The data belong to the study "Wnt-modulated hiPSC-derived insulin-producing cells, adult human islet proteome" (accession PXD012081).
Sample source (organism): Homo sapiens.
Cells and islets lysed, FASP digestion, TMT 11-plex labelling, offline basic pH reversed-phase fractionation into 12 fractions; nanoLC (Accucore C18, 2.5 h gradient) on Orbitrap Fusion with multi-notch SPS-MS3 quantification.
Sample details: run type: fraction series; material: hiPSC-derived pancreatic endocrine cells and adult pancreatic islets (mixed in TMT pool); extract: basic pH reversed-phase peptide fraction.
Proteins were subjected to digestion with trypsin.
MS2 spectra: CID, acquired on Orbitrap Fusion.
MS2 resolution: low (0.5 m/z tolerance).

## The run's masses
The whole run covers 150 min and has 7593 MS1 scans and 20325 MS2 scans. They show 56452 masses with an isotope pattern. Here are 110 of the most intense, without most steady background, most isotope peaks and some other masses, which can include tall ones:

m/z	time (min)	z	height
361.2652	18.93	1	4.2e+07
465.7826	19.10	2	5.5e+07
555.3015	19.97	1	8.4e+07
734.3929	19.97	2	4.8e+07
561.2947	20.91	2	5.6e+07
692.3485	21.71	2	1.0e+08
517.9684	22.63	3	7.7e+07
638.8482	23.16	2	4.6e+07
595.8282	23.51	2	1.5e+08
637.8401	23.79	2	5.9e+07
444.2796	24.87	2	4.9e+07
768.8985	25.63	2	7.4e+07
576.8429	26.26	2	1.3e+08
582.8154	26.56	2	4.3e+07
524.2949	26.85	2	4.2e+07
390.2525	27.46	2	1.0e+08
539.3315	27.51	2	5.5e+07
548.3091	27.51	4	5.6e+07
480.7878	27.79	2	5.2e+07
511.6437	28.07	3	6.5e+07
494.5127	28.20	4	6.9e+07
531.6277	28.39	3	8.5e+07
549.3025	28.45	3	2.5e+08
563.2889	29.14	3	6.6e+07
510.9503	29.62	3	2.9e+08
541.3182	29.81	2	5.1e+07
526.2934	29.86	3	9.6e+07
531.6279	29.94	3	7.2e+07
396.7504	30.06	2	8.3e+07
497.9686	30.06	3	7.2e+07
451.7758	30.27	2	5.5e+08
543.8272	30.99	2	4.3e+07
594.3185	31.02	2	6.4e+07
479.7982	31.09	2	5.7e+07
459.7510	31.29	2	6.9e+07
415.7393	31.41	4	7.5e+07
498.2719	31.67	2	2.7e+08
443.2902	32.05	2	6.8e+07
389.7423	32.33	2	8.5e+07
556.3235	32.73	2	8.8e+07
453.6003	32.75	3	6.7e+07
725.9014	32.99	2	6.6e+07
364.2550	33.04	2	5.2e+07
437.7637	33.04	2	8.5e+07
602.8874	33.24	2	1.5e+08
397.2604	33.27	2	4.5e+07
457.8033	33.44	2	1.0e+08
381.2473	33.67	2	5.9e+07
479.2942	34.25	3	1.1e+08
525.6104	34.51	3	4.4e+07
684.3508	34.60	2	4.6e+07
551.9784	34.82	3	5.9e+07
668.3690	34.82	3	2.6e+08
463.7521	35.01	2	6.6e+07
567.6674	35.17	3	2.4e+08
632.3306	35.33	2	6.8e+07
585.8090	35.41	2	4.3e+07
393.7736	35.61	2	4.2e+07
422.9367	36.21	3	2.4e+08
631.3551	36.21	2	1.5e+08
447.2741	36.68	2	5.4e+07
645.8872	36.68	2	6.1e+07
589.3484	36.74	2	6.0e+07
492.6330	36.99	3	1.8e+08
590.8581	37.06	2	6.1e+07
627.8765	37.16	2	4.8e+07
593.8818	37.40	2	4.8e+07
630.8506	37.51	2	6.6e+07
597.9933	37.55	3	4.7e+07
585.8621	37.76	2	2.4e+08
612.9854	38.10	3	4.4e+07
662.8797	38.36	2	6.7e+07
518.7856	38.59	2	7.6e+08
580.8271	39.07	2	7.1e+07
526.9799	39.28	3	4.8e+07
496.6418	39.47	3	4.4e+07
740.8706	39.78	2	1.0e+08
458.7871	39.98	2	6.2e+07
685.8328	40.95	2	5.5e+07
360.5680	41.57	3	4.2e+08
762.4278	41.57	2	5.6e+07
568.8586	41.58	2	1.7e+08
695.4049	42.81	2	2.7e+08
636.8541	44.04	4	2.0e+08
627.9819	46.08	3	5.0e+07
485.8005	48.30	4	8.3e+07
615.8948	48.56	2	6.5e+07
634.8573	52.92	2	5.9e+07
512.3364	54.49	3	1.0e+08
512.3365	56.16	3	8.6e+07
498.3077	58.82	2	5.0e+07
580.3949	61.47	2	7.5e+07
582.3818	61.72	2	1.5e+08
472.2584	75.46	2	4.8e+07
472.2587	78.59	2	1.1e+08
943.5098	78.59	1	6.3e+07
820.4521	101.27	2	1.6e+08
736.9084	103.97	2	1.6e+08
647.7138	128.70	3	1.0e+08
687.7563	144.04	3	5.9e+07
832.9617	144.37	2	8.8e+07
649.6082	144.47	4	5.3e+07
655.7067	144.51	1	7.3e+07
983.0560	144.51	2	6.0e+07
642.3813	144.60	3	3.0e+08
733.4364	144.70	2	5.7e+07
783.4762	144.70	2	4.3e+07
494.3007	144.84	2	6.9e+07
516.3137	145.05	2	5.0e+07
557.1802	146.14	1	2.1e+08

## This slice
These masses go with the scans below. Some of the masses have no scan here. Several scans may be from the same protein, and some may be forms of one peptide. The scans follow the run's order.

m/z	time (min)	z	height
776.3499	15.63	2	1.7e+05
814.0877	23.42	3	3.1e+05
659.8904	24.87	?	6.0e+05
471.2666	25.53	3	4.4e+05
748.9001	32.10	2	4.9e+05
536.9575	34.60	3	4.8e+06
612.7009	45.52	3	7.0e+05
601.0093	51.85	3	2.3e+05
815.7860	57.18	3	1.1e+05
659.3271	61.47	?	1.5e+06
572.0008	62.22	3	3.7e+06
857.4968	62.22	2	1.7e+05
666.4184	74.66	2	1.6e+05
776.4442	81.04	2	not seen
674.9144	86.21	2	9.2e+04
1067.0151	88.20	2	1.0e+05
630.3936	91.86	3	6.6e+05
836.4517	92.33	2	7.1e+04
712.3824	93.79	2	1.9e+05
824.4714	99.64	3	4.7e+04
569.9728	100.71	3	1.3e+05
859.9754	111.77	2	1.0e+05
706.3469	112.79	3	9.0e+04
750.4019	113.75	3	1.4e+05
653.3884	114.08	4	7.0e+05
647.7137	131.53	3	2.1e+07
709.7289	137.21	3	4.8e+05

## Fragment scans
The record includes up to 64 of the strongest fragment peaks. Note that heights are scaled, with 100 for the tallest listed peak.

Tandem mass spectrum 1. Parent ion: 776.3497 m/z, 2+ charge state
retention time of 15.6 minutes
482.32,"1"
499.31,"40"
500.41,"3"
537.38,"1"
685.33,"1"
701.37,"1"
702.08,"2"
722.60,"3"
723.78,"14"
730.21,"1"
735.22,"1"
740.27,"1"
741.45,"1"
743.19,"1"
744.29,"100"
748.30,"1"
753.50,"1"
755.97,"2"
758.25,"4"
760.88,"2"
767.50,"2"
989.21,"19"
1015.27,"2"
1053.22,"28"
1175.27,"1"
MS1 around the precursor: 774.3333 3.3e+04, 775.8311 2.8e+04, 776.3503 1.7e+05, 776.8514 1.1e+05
Fragment ions: 499.31 [y4], 1015.27 [y9], 1053.22 [b7], 767.50 [prec-H2O^2], 500.41 [y4 iso1]
Peptide matches:
1. (tmt)-M(ox)C(cam)PGC(cam)SDPVQR (0.90)
Source protein: E3 ubiquitin-protein ligase Hakai (CBLL1, Q75N03)

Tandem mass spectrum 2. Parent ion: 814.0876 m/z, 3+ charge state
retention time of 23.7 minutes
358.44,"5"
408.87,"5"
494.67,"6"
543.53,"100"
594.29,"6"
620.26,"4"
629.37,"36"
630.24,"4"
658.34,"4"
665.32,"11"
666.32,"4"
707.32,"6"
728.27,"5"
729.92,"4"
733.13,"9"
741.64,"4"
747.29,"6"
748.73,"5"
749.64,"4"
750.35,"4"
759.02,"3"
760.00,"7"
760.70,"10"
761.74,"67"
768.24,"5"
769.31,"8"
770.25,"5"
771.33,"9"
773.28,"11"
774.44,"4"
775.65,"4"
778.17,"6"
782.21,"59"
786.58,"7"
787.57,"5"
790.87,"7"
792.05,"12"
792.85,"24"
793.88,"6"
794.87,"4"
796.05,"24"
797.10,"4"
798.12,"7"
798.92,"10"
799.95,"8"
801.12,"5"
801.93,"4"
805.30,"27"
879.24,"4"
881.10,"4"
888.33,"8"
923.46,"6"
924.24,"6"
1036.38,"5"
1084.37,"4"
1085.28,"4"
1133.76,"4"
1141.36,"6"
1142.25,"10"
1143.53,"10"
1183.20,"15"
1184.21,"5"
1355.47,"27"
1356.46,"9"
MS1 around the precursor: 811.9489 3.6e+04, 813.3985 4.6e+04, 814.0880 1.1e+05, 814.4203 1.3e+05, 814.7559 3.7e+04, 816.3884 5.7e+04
Fragment ions: 594.29 [y5], 665.32 [y6], 881.10 [y8], 1183.20 [y12], 1355.47 [y14], 543.53 [b6^2], 1142.25 [b7], 629.37 [b8^2], 729.92 [b11^2], 888.33 [b14^2], 1036.38 [b17^2], 771.33 [b12-H2O^2], 666.32 [y6 iso1], 1184.21 [y12 iso1], 1356.46 [y14 iso1]
Peptide matches:
1. (tmt)-QK(tmt)TPGN(deam)GDGGSTSEAPQPPR (0.95)
Source protein: Mortality factor 4-like protein 2 (MORF4L2, Q15014)

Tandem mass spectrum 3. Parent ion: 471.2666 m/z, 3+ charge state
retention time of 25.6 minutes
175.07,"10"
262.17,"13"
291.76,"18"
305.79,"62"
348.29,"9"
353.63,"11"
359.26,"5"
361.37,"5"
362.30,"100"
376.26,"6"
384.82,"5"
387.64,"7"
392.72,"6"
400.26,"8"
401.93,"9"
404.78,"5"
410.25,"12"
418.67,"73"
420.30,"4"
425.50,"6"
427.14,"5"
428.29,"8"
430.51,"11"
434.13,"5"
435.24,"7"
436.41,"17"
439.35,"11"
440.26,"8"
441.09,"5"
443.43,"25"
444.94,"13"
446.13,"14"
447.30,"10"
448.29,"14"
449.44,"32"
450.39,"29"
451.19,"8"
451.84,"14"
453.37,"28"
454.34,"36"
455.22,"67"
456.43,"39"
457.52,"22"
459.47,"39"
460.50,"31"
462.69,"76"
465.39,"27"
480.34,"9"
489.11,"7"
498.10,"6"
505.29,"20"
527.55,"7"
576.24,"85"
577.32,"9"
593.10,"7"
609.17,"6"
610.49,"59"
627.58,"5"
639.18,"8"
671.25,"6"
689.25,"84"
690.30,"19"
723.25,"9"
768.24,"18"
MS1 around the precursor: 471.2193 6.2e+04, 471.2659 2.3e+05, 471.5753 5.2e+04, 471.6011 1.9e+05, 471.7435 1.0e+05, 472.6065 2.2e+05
Fragment ions: 175.07 [y1], 361.37 [y3], 505.29 [y5], 576.24 [y6], 689.25 [y7], 401.93 [y8^2], 527.55 [y10^2], 359.26 [b1], 305.79 [b3^2], 723.25 [b4], 362.30 [b4^2], 418.67 [b5^2], 454.34 [b6^2], 400.26 [y4-H2O], 455.22 [b2-H2O], 610.49 [b3 or b10-H2O^2], 465.39 [prec-H2O^3], 577.32 [y6 iso1], 690.30 [y7 iso1]
Peptide matches:
1. (tmt)-ENHILASGSVR (0.99)
Source protein: Protein sidekick-1 (SDK1, Q7Z5N4)

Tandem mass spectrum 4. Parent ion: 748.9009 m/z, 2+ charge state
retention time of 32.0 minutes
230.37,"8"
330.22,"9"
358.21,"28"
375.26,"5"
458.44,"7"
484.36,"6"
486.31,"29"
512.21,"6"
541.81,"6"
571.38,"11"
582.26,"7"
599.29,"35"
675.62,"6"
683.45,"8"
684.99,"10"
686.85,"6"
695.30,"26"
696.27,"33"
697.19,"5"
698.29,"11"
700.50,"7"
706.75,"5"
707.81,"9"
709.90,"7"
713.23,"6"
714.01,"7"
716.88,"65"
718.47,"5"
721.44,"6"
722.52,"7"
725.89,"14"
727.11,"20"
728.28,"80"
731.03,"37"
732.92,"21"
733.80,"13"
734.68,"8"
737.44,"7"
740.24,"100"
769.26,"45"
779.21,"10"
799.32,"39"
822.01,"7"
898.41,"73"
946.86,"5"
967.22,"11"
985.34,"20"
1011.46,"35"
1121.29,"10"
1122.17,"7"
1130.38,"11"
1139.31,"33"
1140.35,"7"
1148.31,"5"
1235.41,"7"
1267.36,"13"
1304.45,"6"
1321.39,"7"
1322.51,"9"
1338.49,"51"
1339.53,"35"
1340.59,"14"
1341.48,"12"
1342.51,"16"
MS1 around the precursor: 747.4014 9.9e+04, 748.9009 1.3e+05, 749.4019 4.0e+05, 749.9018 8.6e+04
Fragment ions: 512.21 [y4], 698.29 [y6], 769.26 [y7], 1011.46 [y9], 1139.31 [y10], 358.21 [b1], 486.31 [b2], 728.28 [b4], 799.32 [b5], 985.34 [b7], 1235.41 [b9], 1322.51 [b10], 582.26 [b3-NH3], 1130.38 [b8-H2O], 1304.45 [b10-H2O], 330.22 [a1], 571.38 [a3], 700.50 [a4], 599.29 [y5 or b3], 898.41 [y8 or b6], 740.24 [prec-H2O^2], 1140.35 [y10 iso1]
Peptide matches:
1. (tmt)-QQLEAVSYSSR (0.99)
Source protein: Renalase (RNLS, Q5VYX0)

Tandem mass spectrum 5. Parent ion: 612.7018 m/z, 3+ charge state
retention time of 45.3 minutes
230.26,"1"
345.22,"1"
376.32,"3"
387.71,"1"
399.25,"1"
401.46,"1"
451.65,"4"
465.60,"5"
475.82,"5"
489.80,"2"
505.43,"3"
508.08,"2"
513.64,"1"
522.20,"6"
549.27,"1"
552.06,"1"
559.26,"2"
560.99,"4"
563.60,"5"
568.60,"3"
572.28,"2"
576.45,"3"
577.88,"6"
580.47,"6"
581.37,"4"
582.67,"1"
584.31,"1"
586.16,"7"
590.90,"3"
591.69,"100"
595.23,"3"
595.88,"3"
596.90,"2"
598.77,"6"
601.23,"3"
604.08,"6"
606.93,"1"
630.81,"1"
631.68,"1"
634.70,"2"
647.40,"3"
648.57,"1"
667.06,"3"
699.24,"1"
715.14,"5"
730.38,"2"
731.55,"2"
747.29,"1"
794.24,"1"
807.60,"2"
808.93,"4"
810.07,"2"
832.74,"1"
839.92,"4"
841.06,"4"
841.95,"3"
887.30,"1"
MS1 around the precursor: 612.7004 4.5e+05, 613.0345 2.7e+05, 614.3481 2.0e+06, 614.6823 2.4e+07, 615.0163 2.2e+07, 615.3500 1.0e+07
Fragment ions: 376.32 [y1], 505.43 [y2], 576.45 [y3], 647.40 [y4], 648.57 [y4 iso1]
Peptide matches:
1. (tmt)-DK(tmt)VQLM(ox)AAEK(tmt) (0.90)
Source protein: E3 ubiquitin-protein ligase BRE1A (RNF20, Q5VTR2)

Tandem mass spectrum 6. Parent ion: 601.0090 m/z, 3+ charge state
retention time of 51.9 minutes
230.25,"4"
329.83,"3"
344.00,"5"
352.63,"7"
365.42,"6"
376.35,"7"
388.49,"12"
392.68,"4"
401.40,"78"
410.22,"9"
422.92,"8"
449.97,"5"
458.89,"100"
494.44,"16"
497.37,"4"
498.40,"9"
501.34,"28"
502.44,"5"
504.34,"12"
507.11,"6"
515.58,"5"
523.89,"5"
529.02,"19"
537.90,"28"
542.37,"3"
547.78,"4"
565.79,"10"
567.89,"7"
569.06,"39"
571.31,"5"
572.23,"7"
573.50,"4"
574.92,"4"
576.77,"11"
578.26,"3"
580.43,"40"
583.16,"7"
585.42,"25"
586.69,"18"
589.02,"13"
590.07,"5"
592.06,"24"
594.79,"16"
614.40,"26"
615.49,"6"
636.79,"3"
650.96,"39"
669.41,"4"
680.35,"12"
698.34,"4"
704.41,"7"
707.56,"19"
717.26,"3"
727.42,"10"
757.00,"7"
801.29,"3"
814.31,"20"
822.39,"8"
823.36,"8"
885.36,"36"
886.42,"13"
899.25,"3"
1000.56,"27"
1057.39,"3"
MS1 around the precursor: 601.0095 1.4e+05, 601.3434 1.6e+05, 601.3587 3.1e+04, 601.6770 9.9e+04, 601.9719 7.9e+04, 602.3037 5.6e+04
Fragment ions: 501.34 [y4], 614.40 [y5], 727.42 [y6], 885.36 [y8], 1000.56 [y9], 585.42 [b3], 801.29 [b5], 401.40 [b5^2], 458.89 [b6^2], 494.44 [b7^2], 537.90 [b8^2], 594.79 [b9^2], 650.96 [b10^2], 707.56 [b11^2], 757.00 [b12^2], 497.37 [b2-NH3], 669.41 [b4-NH3], 529.02 [b8-H2O^2], 814.31 [y7 or b13^2], 502.44 [y4 iso1], 615.49 [y5 iso1], 886.42 [y8 iso1]
Peptide matches:
1. (tmt)-RQATDDASLLIVNR (0.99)
Source protein: E3 ubiquitin-protein ligase BRE1A (RNF20, Q5VTR2)

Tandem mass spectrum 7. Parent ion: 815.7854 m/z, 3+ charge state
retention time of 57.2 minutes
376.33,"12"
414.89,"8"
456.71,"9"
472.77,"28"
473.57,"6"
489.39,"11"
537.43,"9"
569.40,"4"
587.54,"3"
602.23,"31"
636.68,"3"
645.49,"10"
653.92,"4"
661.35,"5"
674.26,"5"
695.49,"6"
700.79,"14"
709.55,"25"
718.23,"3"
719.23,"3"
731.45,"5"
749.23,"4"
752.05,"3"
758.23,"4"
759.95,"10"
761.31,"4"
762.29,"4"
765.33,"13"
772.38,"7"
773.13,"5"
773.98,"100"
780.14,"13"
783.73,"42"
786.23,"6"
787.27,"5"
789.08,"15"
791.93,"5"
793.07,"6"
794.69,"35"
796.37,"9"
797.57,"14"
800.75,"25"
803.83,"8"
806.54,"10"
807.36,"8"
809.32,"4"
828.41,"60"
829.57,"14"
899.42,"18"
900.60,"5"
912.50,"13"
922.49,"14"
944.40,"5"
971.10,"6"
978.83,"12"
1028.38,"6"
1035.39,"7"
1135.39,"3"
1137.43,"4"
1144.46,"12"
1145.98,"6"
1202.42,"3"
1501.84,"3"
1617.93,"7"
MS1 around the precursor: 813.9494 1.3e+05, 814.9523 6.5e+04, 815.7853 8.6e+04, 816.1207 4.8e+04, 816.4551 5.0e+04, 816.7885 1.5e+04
Fragment ions: 376.33 [y1], 489.39 [y2], 602.23 [y3], 731.45 [y4], 828.41 [y5], 414.89 [y5^2], 899.42 [y6], 1028.38 [y7], 1501.84 [y11], 587.54 [b1], 944.40 [b4], 472.77 [b4^2], 537.43 [b5^2], 1202.42 [b6], 645.49 [b7^2], 709.55 [b8^2], 773.98 [b9^2], 1617.93 [b10], 922.49 [b12^2], 978.83 [b13^2], 700.79 [b8-NH3^2 or b8-H2O^2], 765.33 [b9-NH3^2 or b9-H2O^2], 900.60 [y6 iso1]
Peptide matches:
1. (tmt)-K(tmt)NQDEESQEAPELLK(tmt) (0.99)
Source protein: ATP-binding cassette sub-family F member 1 (ABCF1, Q8NE71)

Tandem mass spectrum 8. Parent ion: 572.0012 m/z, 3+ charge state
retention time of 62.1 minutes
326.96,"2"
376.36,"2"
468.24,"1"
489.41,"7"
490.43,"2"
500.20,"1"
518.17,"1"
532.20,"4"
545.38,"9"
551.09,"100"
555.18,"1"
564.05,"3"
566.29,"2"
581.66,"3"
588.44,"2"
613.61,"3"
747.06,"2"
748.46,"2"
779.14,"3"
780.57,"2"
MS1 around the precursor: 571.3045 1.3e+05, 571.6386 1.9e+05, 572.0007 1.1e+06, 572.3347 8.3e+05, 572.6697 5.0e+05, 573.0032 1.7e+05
Fragment ions: 376.36 [y1], 489.41 [y2], 588.44 [y3], 564.05 [b7^2], 613.61 [b8^2], 490.43 [y2 iso1]
Peptide matches:
1. (tmt)-RFFM(ox)GNQVLK(tmt) (0.90)
Source protein: X-ray repair cross-complementing protein 5 (XRCC5, P13010)

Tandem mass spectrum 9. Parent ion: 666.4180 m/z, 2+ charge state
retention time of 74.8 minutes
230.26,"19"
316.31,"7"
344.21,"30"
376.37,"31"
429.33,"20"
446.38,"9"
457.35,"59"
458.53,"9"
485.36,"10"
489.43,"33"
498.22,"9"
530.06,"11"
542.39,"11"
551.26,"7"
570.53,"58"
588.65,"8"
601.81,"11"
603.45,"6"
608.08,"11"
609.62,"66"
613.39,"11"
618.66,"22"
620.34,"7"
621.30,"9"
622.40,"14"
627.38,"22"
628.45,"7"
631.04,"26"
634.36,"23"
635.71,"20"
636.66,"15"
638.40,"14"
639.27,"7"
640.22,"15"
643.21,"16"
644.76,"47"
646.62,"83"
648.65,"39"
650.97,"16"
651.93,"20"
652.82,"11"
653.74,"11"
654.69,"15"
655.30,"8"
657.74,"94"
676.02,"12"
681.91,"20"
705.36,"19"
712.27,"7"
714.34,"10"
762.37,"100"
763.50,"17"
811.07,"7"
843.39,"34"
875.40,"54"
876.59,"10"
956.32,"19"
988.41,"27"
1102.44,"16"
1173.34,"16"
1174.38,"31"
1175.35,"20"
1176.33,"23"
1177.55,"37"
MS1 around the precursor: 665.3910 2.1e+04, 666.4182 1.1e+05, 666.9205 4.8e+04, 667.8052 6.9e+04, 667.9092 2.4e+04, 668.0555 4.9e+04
Fragment ions: 376.37 [y1], 489.43 [y2], 705.36 [y4], 762.37 [y5], 875.40 [y6], 988.41 [y7], 344.21 [b1], 457.35 [b2], 570.53 [b3], 627.38 [b4], 714.34 [b5], 843.39 [b6], 316.31 [a1], 429.33 [a2], 542.39 [a3], 657.74 [prec-H2O^2], 458.53 [b2 iso1], 628.45 [b4 iso1], 763.50 [y5 iso1], 876.59 [y6 iso1]
Peptide matches:
1. (tmt)-NLIGSELK(tmt) (0.99)
Source protein: Protein NYNRIN (NYNRIN, Q9P2P1)

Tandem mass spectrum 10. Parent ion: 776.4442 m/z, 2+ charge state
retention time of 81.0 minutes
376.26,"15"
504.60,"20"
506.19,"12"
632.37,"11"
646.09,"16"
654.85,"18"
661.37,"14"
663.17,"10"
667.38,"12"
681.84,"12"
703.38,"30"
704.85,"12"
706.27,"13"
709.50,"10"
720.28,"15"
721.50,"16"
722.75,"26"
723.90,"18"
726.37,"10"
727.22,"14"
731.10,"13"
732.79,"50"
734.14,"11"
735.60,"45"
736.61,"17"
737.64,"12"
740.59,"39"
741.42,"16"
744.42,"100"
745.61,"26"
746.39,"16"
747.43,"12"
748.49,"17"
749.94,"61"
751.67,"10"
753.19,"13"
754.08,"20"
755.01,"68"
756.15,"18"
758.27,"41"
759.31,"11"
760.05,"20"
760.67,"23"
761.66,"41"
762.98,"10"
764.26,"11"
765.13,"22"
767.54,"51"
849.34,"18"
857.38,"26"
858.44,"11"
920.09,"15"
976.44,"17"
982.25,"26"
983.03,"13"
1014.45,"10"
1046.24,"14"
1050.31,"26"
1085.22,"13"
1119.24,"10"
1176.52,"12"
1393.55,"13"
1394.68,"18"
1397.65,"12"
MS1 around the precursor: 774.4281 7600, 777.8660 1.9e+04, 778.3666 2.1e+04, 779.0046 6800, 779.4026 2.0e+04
Fragment ions: 376.26 [y1], 632.37 [y4], 703.38 [y5], 506.19 [b2], 720.28 [b4], 849.34 [b5], 1176.52 [b9], 767.54 [prec-H2O^2]
Peptide matches:
1. (tmt)-FETLQ(deam)AQAGK(tmt) (0.65)
Source protein: Keratin, type II cytoskeletal 7 (KRT7, P08729) (or a close relative), if the peptide is right

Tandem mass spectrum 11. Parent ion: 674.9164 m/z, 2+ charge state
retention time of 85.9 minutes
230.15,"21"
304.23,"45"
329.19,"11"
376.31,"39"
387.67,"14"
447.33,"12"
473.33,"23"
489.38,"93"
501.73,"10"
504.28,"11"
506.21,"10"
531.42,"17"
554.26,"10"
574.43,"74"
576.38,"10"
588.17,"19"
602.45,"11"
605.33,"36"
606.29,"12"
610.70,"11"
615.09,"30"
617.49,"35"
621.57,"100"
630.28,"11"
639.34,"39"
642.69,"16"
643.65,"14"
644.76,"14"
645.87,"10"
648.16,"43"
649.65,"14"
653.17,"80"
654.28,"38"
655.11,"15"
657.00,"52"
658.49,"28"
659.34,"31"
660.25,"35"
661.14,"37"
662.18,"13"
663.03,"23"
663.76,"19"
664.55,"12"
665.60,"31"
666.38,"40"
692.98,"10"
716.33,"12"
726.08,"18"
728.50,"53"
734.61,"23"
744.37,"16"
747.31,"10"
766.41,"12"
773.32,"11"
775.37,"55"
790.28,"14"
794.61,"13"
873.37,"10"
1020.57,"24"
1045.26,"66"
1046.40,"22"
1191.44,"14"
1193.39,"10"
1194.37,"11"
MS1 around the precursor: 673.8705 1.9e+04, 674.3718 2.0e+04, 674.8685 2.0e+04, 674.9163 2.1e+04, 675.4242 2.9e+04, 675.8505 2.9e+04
Fragment ions: 376.31 [y1], 574.43 [y3], 744.37 [y5], 873.37 [y6], 1020.57 [y7], 329.19 [b1], 605.33 [b3], 775.37 [b5], 658.49 [b4-H2O], 665.60 [prec-H2O^2], 606.29 [b3 iso1]
Peptide matches:
1. (tmt)-VFEAVPTK(tmt) (0.98)
Source protein: DEP domain-containing protein 7 (DEPDC7, Q96QD5)

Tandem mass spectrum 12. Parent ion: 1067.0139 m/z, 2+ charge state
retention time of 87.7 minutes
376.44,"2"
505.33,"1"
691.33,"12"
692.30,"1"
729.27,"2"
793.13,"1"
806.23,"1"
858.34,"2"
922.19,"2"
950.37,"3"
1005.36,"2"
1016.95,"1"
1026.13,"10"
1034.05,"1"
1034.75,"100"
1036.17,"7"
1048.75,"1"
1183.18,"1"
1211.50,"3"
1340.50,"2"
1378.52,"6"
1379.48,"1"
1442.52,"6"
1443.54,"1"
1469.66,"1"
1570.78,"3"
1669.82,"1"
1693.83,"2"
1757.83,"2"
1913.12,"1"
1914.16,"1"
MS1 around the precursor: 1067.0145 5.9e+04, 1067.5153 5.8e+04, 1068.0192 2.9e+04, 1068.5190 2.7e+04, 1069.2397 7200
Fragment ions: 376.44 [y1], 505.33 [y2], 691.33 [y3], 950.37 [y6], 1211.50 [y8], 1340.50 [y9], 1570.78 [y11], 922.19 [b6], 1442.52 [b11], 692.30 [y3 iso1], 1443.54 [b11 iso1]
Peptide matches:
1. (tmt)-SM(ox)VTEEFNGSDWEK(tmt) (0.99)
Source protein: Centromere protein V (CENPV, Q7Z7K6)

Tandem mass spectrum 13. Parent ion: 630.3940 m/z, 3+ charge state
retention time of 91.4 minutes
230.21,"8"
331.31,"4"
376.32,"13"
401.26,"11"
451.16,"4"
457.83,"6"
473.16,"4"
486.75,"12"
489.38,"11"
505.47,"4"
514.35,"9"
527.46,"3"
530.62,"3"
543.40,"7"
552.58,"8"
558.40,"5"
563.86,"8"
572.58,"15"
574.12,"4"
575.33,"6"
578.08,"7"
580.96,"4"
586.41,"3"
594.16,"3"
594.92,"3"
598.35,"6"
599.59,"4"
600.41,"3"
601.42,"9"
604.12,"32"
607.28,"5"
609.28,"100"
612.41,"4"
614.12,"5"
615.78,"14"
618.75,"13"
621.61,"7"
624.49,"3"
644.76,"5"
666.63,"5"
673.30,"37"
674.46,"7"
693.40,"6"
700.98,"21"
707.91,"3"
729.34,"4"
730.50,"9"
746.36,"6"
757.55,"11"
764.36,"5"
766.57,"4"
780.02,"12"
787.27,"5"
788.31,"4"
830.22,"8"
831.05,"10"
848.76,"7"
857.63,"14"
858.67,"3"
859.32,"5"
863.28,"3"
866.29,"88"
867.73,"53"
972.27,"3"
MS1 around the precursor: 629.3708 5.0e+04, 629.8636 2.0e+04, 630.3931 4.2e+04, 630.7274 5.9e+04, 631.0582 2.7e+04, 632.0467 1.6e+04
Fragment ions: 376.32 [y1], 489.38 [y2], 746.36 [y4], 552.58 [y5^2], 609.28 [y6^2], 666.63 [y7^2], 730.50 [y8^2], 780.02 [y9^2], 331.31 [b1], 558.40 [b3], 673.30 [b4], 572.58 [b6^2], 700.98 [b8^2], 757.55 [b9^2], 601.42 [y3-NH3], 674.46 [b4 iso1]
Peptide matches:
1. (tmt)-TVQDLK(tmt)QEIK(tmt) (0.99)
Source protein: Kinectin (KTN1, Q86UP2)

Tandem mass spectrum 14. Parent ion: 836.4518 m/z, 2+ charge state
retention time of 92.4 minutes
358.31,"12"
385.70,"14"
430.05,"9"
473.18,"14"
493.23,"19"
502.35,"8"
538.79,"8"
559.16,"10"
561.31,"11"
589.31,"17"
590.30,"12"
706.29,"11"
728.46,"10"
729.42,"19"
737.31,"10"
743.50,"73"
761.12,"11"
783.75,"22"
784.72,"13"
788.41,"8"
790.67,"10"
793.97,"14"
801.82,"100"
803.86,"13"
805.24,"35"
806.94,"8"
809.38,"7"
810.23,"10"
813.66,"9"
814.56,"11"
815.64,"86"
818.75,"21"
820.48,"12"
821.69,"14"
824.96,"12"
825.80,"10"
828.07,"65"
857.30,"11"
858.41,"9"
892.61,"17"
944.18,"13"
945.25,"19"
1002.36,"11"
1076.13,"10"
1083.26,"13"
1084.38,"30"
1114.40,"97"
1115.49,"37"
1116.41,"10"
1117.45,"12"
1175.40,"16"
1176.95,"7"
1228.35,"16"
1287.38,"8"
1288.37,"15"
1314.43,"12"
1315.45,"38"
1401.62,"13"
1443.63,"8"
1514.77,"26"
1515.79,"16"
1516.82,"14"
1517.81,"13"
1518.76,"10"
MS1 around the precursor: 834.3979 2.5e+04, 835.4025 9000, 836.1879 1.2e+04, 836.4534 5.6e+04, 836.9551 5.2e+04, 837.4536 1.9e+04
Fragment ions: 728.46 [y6], 358.31 [b1], 502.35 [b3], 589.31 [b4], 815.64 [b6]
Peptide matches:
1. (tmt)-QSGSPEEMVLLPR (0.98)
Source protein: Intermembrane lipid transfer protein VPS13C (VPS13C, Q709C8)

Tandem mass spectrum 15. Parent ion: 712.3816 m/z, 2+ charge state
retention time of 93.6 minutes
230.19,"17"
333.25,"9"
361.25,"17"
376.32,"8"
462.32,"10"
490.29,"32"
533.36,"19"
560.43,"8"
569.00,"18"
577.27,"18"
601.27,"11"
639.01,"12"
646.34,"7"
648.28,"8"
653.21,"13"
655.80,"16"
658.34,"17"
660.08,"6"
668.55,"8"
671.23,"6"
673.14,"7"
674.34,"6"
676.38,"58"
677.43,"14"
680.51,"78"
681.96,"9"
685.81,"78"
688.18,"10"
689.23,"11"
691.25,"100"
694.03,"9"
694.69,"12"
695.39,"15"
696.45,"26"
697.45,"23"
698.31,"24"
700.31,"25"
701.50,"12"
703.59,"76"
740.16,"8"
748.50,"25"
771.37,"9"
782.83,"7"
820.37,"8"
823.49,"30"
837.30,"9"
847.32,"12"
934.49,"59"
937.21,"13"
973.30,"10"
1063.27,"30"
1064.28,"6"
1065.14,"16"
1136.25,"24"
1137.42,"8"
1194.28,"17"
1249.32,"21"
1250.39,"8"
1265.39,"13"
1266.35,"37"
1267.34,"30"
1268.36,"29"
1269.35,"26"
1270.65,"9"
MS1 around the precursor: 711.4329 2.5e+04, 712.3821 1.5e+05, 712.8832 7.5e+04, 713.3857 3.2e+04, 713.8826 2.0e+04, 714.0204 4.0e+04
Fragment ions: 601.27 [y5], 748.50 [y6], 847.32 [y7], 934.49 [y8], 361.25 [b1], 490.29 [b2], 577.27 [b3], 676.38 [b4], 823.49 [b5], 658.34 [b4-H2O], 333.25 [a1], 462.32 [a2], 648.28 [a4], 703.59 [prec-H2O^2], 677.43 [b4 iso1]
Peptide matches:
1. (tmt)-MESVFNQAIR (0.99)
Source protein: Cytoplasmic FMR1-interacting protein 2 (CYFIP2, Q96F07)

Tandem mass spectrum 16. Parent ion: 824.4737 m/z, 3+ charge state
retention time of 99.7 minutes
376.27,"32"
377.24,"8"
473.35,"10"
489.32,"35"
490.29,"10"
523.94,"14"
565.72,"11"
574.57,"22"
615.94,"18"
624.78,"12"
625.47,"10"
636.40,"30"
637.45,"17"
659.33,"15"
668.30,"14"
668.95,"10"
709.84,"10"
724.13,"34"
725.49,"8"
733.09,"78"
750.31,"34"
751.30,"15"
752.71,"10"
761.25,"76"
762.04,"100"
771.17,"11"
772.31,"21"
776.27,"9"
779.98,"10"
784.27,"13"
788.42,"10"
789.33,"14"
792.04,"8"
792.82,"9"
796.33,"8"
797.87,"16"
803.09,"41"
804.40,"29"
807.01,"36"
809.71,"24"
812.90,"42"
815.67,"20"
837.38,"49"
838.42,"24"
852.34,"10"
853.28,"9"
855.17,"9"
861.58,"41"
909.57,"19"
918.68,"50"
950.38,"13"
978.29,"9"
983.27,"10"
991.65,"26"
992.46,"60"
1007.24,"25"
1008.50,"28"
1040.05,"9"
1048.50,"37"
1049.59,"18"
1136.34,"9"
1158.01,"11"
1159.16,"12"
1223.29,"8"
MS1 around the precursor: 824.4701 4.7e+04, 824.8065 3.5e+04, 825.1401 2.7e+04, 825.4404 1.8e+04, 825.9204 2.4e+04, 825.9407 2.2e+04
Fragment ions: 376.27 [y1], 489.32 [y2], 636.40 [y3], 750.31 [y4], 837.38 [y5], 950.38 [y6], 473.35 [b5^2], 523.94 [b6^2], 624.78 [b8^2], 668.30 [b9^2], 733.09 [b10^2], 761.25 [b11^2], 861.58 [b13^2], 918.68 [b14^2], 992.46 [b15^2], 1048.50 [b16^2], 615.94 [b8-H2O^2], 659.33 [b9-H2O^2], 909.57 [b14-H2O^2], 377.24 [y1 iso1], 490.29 [y2 iso1], 751.30 [y4 iso1], 838.42 [y5 iso1]
Peptide matches:
1. (tmt)-K(tmt)AASETTTSEGLSNFLK(tmt) (0.99)
Source protein: KAT8 regulatory NSL complex subunit 1 (KANSL1, Q7Z3B3)

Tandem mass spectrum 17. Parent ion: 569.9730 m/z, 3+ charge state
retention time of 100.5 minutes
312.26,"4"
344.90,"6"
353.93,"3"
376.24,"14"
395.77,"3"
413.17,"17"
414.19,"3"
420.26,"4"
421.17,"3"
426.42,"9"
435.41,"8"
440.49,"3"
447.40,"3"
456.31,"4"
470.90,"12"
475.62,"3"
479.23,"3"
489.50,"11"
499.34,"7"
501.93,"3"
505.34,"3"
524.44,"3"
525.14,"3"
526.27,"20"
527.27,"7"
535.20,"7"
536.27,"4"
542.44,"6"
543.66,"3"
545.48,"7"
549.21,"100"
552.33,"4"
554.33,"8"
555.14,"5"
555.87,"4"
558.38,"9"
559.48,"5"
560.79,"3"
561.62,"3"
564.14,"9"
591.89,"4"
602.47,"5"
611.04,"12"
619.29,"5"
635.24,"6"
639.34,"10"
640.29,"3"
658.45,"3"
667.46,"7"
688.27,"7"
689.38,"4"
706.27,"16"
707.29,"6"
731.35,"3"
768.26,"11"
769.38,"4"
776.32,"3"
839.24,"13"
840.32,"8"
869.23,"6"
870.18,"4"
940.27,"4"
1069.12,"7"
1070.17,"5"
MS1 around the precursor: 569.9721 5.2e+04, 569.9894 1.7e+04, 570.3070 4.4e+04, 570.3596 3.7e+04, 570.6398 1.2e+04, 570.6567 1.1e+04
Fragment ions: 413.17 [y3], 526.27 [y4], 639.34 [y5], 768.26 [y6], 839.24 [y7], 420.26 [y7^2], 505.34 [b3], 619.29 [b4], 706.27 [b5], 869.23 [b6], 940.27 [b7], 470.90 [b7^2], 688.27 [b5-H2O], 426.42 [b6-H2O^2], 564.14 [prec-H2O^3], 414.19 [y3 iso1], 527.27 [y4 iso1], 640.29 [y5 iso1], 689.38 [b5-H2O iso1], 707.29 [b5 iso1], 769.38 [y6 iso1], 840.32 [y7 iso1], 870.18 [b6 iso1]
Peptide matches:
1. (tmt)-AGFNSYAELLTHR (0.99)
Source protein: Zinc finger protein 292 (ZNF292, O60281)

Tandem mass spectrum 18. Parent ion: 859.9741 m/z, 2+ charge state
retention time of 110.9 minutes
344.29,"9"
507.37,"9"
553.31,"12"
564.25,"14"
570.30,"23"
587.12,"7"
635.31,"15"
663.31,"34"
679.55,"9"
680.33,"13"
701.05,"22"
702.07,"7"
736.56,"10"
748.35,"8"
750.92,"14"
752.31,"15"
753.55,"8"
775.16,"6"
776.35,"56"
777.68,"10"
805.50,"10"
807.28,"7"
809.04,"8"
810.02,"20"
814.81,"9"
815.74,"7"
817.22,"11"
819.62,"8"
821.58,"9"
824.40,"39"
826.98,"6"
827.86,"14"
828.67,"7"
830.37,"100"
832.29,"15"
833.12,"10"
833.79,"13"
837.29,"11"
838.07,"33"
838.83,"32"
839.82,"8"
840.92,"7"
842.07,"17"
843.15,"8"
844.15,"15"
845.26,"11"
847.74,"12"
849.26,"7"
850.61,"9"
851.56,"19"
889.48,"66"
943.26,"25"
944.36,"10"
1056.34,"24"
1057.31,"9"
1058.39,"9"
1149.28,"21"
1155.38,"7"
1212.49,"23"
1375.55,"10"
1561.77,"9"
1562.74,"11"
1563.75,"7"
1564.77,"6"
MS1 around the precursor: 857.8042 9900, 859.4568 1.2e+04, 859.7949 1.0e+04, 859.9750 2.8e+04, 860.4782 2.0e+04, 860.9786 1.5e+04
Fragment ions: 570.30 [y5], 830.37 [y7], 943.26 [y8], 1056.34 [y9], 1155.38 [y10], 1212.49 [y11], 1375.55 [y12], 344.29 [b1], 507.37 [b2], 564.25 [b3], 663.31 [b4], 776.35 [b5], 889.48 [b6], 635.31 [a4], 748.35 [a5], 944.36 [y8 iso1], 1057.31 [y9 iso1]
Peptide matches:
1. (tmt)-NYGVIIPYPPSNR (0.99)
Source protein: Cytoplasmic FMR1-interacting protein 2 (CYFIP2, Q96F07)

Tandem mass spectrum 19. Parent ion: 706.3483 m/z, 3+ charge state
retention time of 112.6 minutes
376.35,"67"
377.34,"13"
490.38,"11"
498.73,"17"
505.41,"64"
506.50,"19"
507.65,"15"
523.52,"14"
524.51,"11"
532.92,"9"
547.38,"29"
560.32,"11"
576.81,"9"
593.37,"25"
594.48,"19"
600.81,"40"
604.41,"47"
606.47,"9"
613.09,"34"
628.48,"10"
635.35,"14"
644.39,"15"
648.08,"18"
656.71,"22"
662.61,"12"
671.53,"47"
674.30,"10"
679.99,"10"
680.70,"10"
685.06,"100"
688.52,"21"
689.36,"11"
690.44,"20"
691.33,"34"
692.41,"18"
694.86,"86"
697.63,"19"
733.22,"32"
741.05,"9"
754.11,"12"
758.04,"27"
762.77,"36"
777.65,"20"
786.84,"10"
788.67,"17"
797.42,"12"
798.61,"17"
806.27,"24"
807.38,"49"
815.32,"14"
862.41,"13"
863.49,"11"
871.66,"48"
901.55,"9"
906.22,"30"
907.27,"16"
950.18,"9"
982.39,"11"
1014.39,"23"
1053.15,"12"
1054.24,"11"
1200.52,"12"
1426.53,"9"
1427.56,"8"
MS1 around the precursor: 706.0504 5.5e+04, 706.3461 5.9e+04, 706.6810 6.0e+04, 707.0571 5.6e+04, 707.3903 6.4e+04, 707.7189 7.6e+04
Against scan 12, this peptide measures about 15.99 Da lighter. Shared peaks include scan 12's y1, y2 and y3. Shifted by that mass: that scan's b11 to 1426.53.
Fragment ions: 376.35 [y1], 505.41 [y2], 691.33 [y3], 532.92 [y7^2], 606.47 [y8^2], 547.38 [b3], 613.09 [b9^2], 656.71 [b10^2], 1426.53 [b11], 871.66 [b13^2], 862.41 [b13-H2O^2], 377.34 [y1 iso1], 506.50 [y2 iso1], 692.41 [y3 iso1], 1427.56 [b11 iso1]
Peptide matches:
1. (tmt)-SMVTEEFNGSDWEK(tmt) (0.99)
Source protein: Centromere protein V (CENPV, Q7Z7K6)

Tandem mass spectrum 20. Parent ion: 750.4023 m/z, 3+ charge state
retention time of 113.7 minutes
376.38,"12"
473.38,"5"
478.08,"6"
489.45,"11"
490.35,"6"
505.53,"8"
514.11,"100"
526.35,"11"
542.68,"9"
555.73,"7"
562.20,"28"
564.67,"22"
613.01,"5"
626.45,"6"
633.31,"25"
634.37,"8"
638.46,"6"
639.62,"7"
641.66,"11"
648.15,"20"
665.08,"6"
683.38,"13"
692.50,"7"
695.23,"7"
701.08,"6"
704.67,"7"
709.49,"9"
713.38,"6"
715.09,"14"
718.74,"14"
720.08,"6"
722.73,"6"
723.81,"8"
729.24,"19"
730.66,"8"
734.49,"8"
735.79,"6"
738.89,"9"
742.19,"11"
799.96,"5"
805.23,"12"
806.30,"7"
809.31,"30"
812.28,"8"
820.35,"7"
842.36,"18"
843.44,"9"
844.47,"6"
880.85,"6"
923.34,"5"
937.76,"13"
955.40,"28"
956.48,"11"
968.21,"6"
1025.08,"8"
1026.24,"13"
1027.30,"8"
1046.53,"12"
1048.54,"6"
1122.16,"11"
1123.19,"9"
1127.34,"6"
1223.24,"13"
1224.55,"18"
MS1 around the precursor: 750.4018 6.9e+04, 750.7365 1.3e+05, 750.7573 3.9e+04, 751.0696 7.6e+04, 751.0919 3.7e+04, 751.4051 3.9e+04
Fragment ions: 562.20 [y4], 633.31 [y5], 805.23 [y7], 968.21 [y8], 1025.08 [y9], 1122.16 [y10], 1223.24 [y11], 713.38 [b4], 812.28 [b5], 514.11 [b7^2], 1127.34 [b8], 1224.55 [b9], 613.01 [b9^2], 641.66 [b10^2], 722.73 [b11^2], 809.31 [b13^2], 695.23 [b4-H2O], 634.37 [y5 iso1], 806.30 [y7 iso1], 1123.19 [y10 iso1]
Peptide matches:
1. (tmt)-LRLTVVDTPGYGDAINC(cam)R (0.99)
Source protein: Septin-2 (SEPTIN2, Q15019)

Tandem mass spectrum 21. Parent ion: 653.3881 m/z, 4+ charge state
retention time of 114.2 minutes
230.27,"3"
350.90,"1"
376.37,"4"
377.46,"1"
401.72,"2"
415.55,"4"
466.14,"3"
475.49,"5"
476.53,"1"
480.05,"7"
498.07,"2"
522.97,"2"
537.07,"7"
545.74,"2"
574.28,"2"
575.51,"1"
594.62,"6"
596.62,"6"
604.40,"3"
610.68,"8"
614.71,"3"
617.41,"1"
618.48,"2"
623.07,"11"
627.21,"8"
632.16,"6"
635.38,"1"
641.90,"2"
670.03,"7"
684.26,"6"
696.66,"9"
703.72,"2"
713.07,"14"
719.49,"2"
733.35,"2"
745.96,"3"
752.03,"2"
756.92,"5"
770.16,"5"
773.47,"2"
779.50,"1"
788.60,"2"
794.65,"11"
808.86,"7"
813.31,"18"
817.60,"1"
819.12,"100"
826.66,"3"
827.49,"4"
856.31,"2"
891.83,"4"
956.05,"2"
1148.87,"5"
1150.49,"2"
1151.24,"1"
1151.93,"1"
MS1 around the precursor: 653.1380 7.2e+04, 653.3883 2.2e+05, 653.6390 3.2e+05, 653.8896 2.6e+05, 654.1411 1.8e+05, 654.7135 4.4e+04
Fragment ions: 376.37 [y1], 475.49 [y2], 604.40 [y3], 733.35 [y4], 623.07 [y7^2], 696.66 [y8^2], 770.16 [y9^2], 891.83 [y11^2], 756.92 [y13^3], 480.05 [b4^2], 377.46 [y1 iso1], 476.53 [y2 iso1]
Peptide matches:
1. (tmt)-LK(tmt)EENFFGPK(tmt)EEVK(tmt) (0.99)
Source protein: Insulin-like growth factor 2 mRNA-binding protein 1 (IGF2BP1, Q9NZI8)

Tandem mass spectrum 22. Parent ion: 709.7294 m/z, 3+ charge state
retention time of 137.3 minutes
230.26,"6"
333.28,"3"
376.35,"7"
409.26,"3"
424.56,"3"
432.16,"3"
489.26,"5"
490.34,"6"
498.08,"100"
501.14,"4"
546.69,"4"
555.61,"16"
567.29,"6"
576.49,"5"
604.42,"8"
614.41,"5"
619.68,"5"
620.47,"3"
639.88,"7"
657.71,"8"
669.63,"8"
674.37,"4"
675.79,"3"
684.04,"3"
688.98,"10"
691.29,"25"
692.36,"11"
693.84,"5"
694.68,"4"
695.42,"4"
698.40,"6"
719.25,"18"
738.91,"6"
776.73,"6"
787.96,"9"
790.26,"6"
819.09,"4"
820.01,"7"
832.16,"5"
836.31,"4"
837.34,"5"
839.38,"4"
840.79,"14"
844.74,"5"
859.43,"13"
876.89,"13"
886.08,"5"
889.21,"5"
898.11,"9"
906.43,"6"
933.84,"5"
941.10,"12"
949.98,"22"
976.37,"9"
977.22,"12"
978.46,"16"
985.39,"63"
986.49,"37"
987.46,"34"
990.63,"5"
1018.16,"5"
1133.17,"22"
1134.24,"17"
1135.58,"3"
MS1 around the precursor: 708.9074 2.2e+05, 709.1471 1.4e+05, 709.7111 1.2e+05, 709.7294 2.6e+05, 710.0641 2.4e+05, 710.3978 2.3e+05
Fragment ions: 376.35 [y1], 490.34 [y2], 498.08 [y4^2], 555.61 [y5^2], 669.63 [y7^2], 719.25 [y8^2], 776.73 [y9^2], 840.79 [y10^2], 604.42 [y11^3], 576.49 [b3], 691.29 [b4], 790.26 [b5], 567.29 [b8^2], 876.89 [b11^2], 674.37 [b4-NH3], 692.36 [b4 iso1]
Peptide matches:
1. (tmt)-SMQDVVEDFK(tmt)NK(tmt) (0.99)
Source protein: Keratin, type II cytoskeletal 7 (KRT7, P08729) (or a close relative)

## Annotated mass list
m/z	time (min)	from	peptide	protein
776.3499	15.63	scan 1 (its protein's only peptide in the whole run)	(tmt)-M(ox)C(cam)PGC(cam)SDPVQR	CBLL1 (rests on one peptide)
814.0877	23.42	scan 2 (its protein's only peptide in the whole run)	(tmt)-QK(tmt)TPGN(deam)GDGGSTSEAPQPPR	MORF4L2 (rests on one peptide)
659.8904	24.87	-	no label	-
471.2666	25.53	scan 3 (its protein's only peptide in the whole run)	(tmt)-ENHILASGSVR	SDK1 (rests on one peptide)
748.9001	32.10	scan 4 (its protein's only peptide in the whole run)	(tmt)-QQLEAVSYSSR	RNLS (rests on one peptide)
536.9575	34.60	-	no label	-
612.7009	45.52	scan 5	(tmt)-DK(tmt)VQLM(ox)AAEK(tmt)	RNF20
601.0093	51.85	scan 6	(tmt)-RQATDDASLLIVNR	RNF20
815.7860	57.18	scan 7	(tmt)-K(tmt)NQDEESQEAPELLK(tmt)	ABCF1
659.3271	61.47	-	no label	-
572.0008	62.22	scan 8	(tmt)-RFFM(ox)GNQVLK(tmt)	XRCC5
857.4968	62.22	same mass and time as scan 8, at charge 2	(tmt)-RFFM(ox)GNQVLK(tmt)	XRCC5
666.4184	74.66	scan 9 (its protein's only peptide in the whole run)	(tmt)-NLIGSELK(tmt)	NYNRIN (rests on one peptide)
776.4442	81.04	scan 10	(tmt)-FETLQ(deam)AQAGK(tmt) (uncertain)	KRT7 (or a close relative), if the peptide is right
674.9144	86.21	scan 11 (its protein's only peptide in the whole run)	(tmt)-VFEAVPTK(tmt)	DEPDC7 (rests on one peptide)
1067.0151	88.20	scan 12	(tmt)-SM(ox)VTEEFNGSDWEK(tmt)	CENPV
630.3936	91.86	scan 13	(tmt)-TVQDLK(tmt)QEIK(tmt)	KTN1
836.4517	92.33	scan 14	(tmt)-QSGSPEEMVLLPR	VPS13C
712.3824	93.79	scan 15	(tmt)-MESVFNQAIR	CYFIP2
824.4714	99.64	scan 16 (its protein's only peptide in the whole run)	(tmt)-K(tmt)AASETTTSEGLSNFLK(tmt)	KANSL1 (rests on one peptide)
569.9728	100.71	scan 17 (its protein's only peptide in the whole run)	(tmt)-AGFNSYAELLTHR	ZNF292 (rests on one peptide)
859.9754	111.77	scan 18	(tmt)-NYGVIIPYPPSNR	CYFIP2
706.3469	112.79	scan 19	(tmt)-SMVTEEFNGSDWEK(tmt)	CENPV
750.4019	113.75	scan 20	(tmt)-LRLTVVDTPGYGDAINC(cam)R	SEPTIN2
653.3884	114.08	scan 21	(tmt)-LK(tmt)EENFFGPK(tmt)EEVK(tmt)	IGF2BP1
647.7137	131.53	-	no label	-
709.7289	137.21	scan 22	(tmt)-SMQDVVEDFK(tmt)NK(tmt)	KRT7 (or a close relative)

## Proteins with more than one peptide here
- Scans 5 and 6: 2 peptides of E3 ubiquitin-protein ligase BRE1A (RNF20, Q5VTR2). These scans cover residues 82-95 and 659-668 of its 975 residues.
- Scans 15 and 18: 2 peptides of Cytoplasmic FMR1-interacting protein 2 (CYFIP2, Q96F07). These scans cover residues 467-476 and 757-769 of its 1278 residues.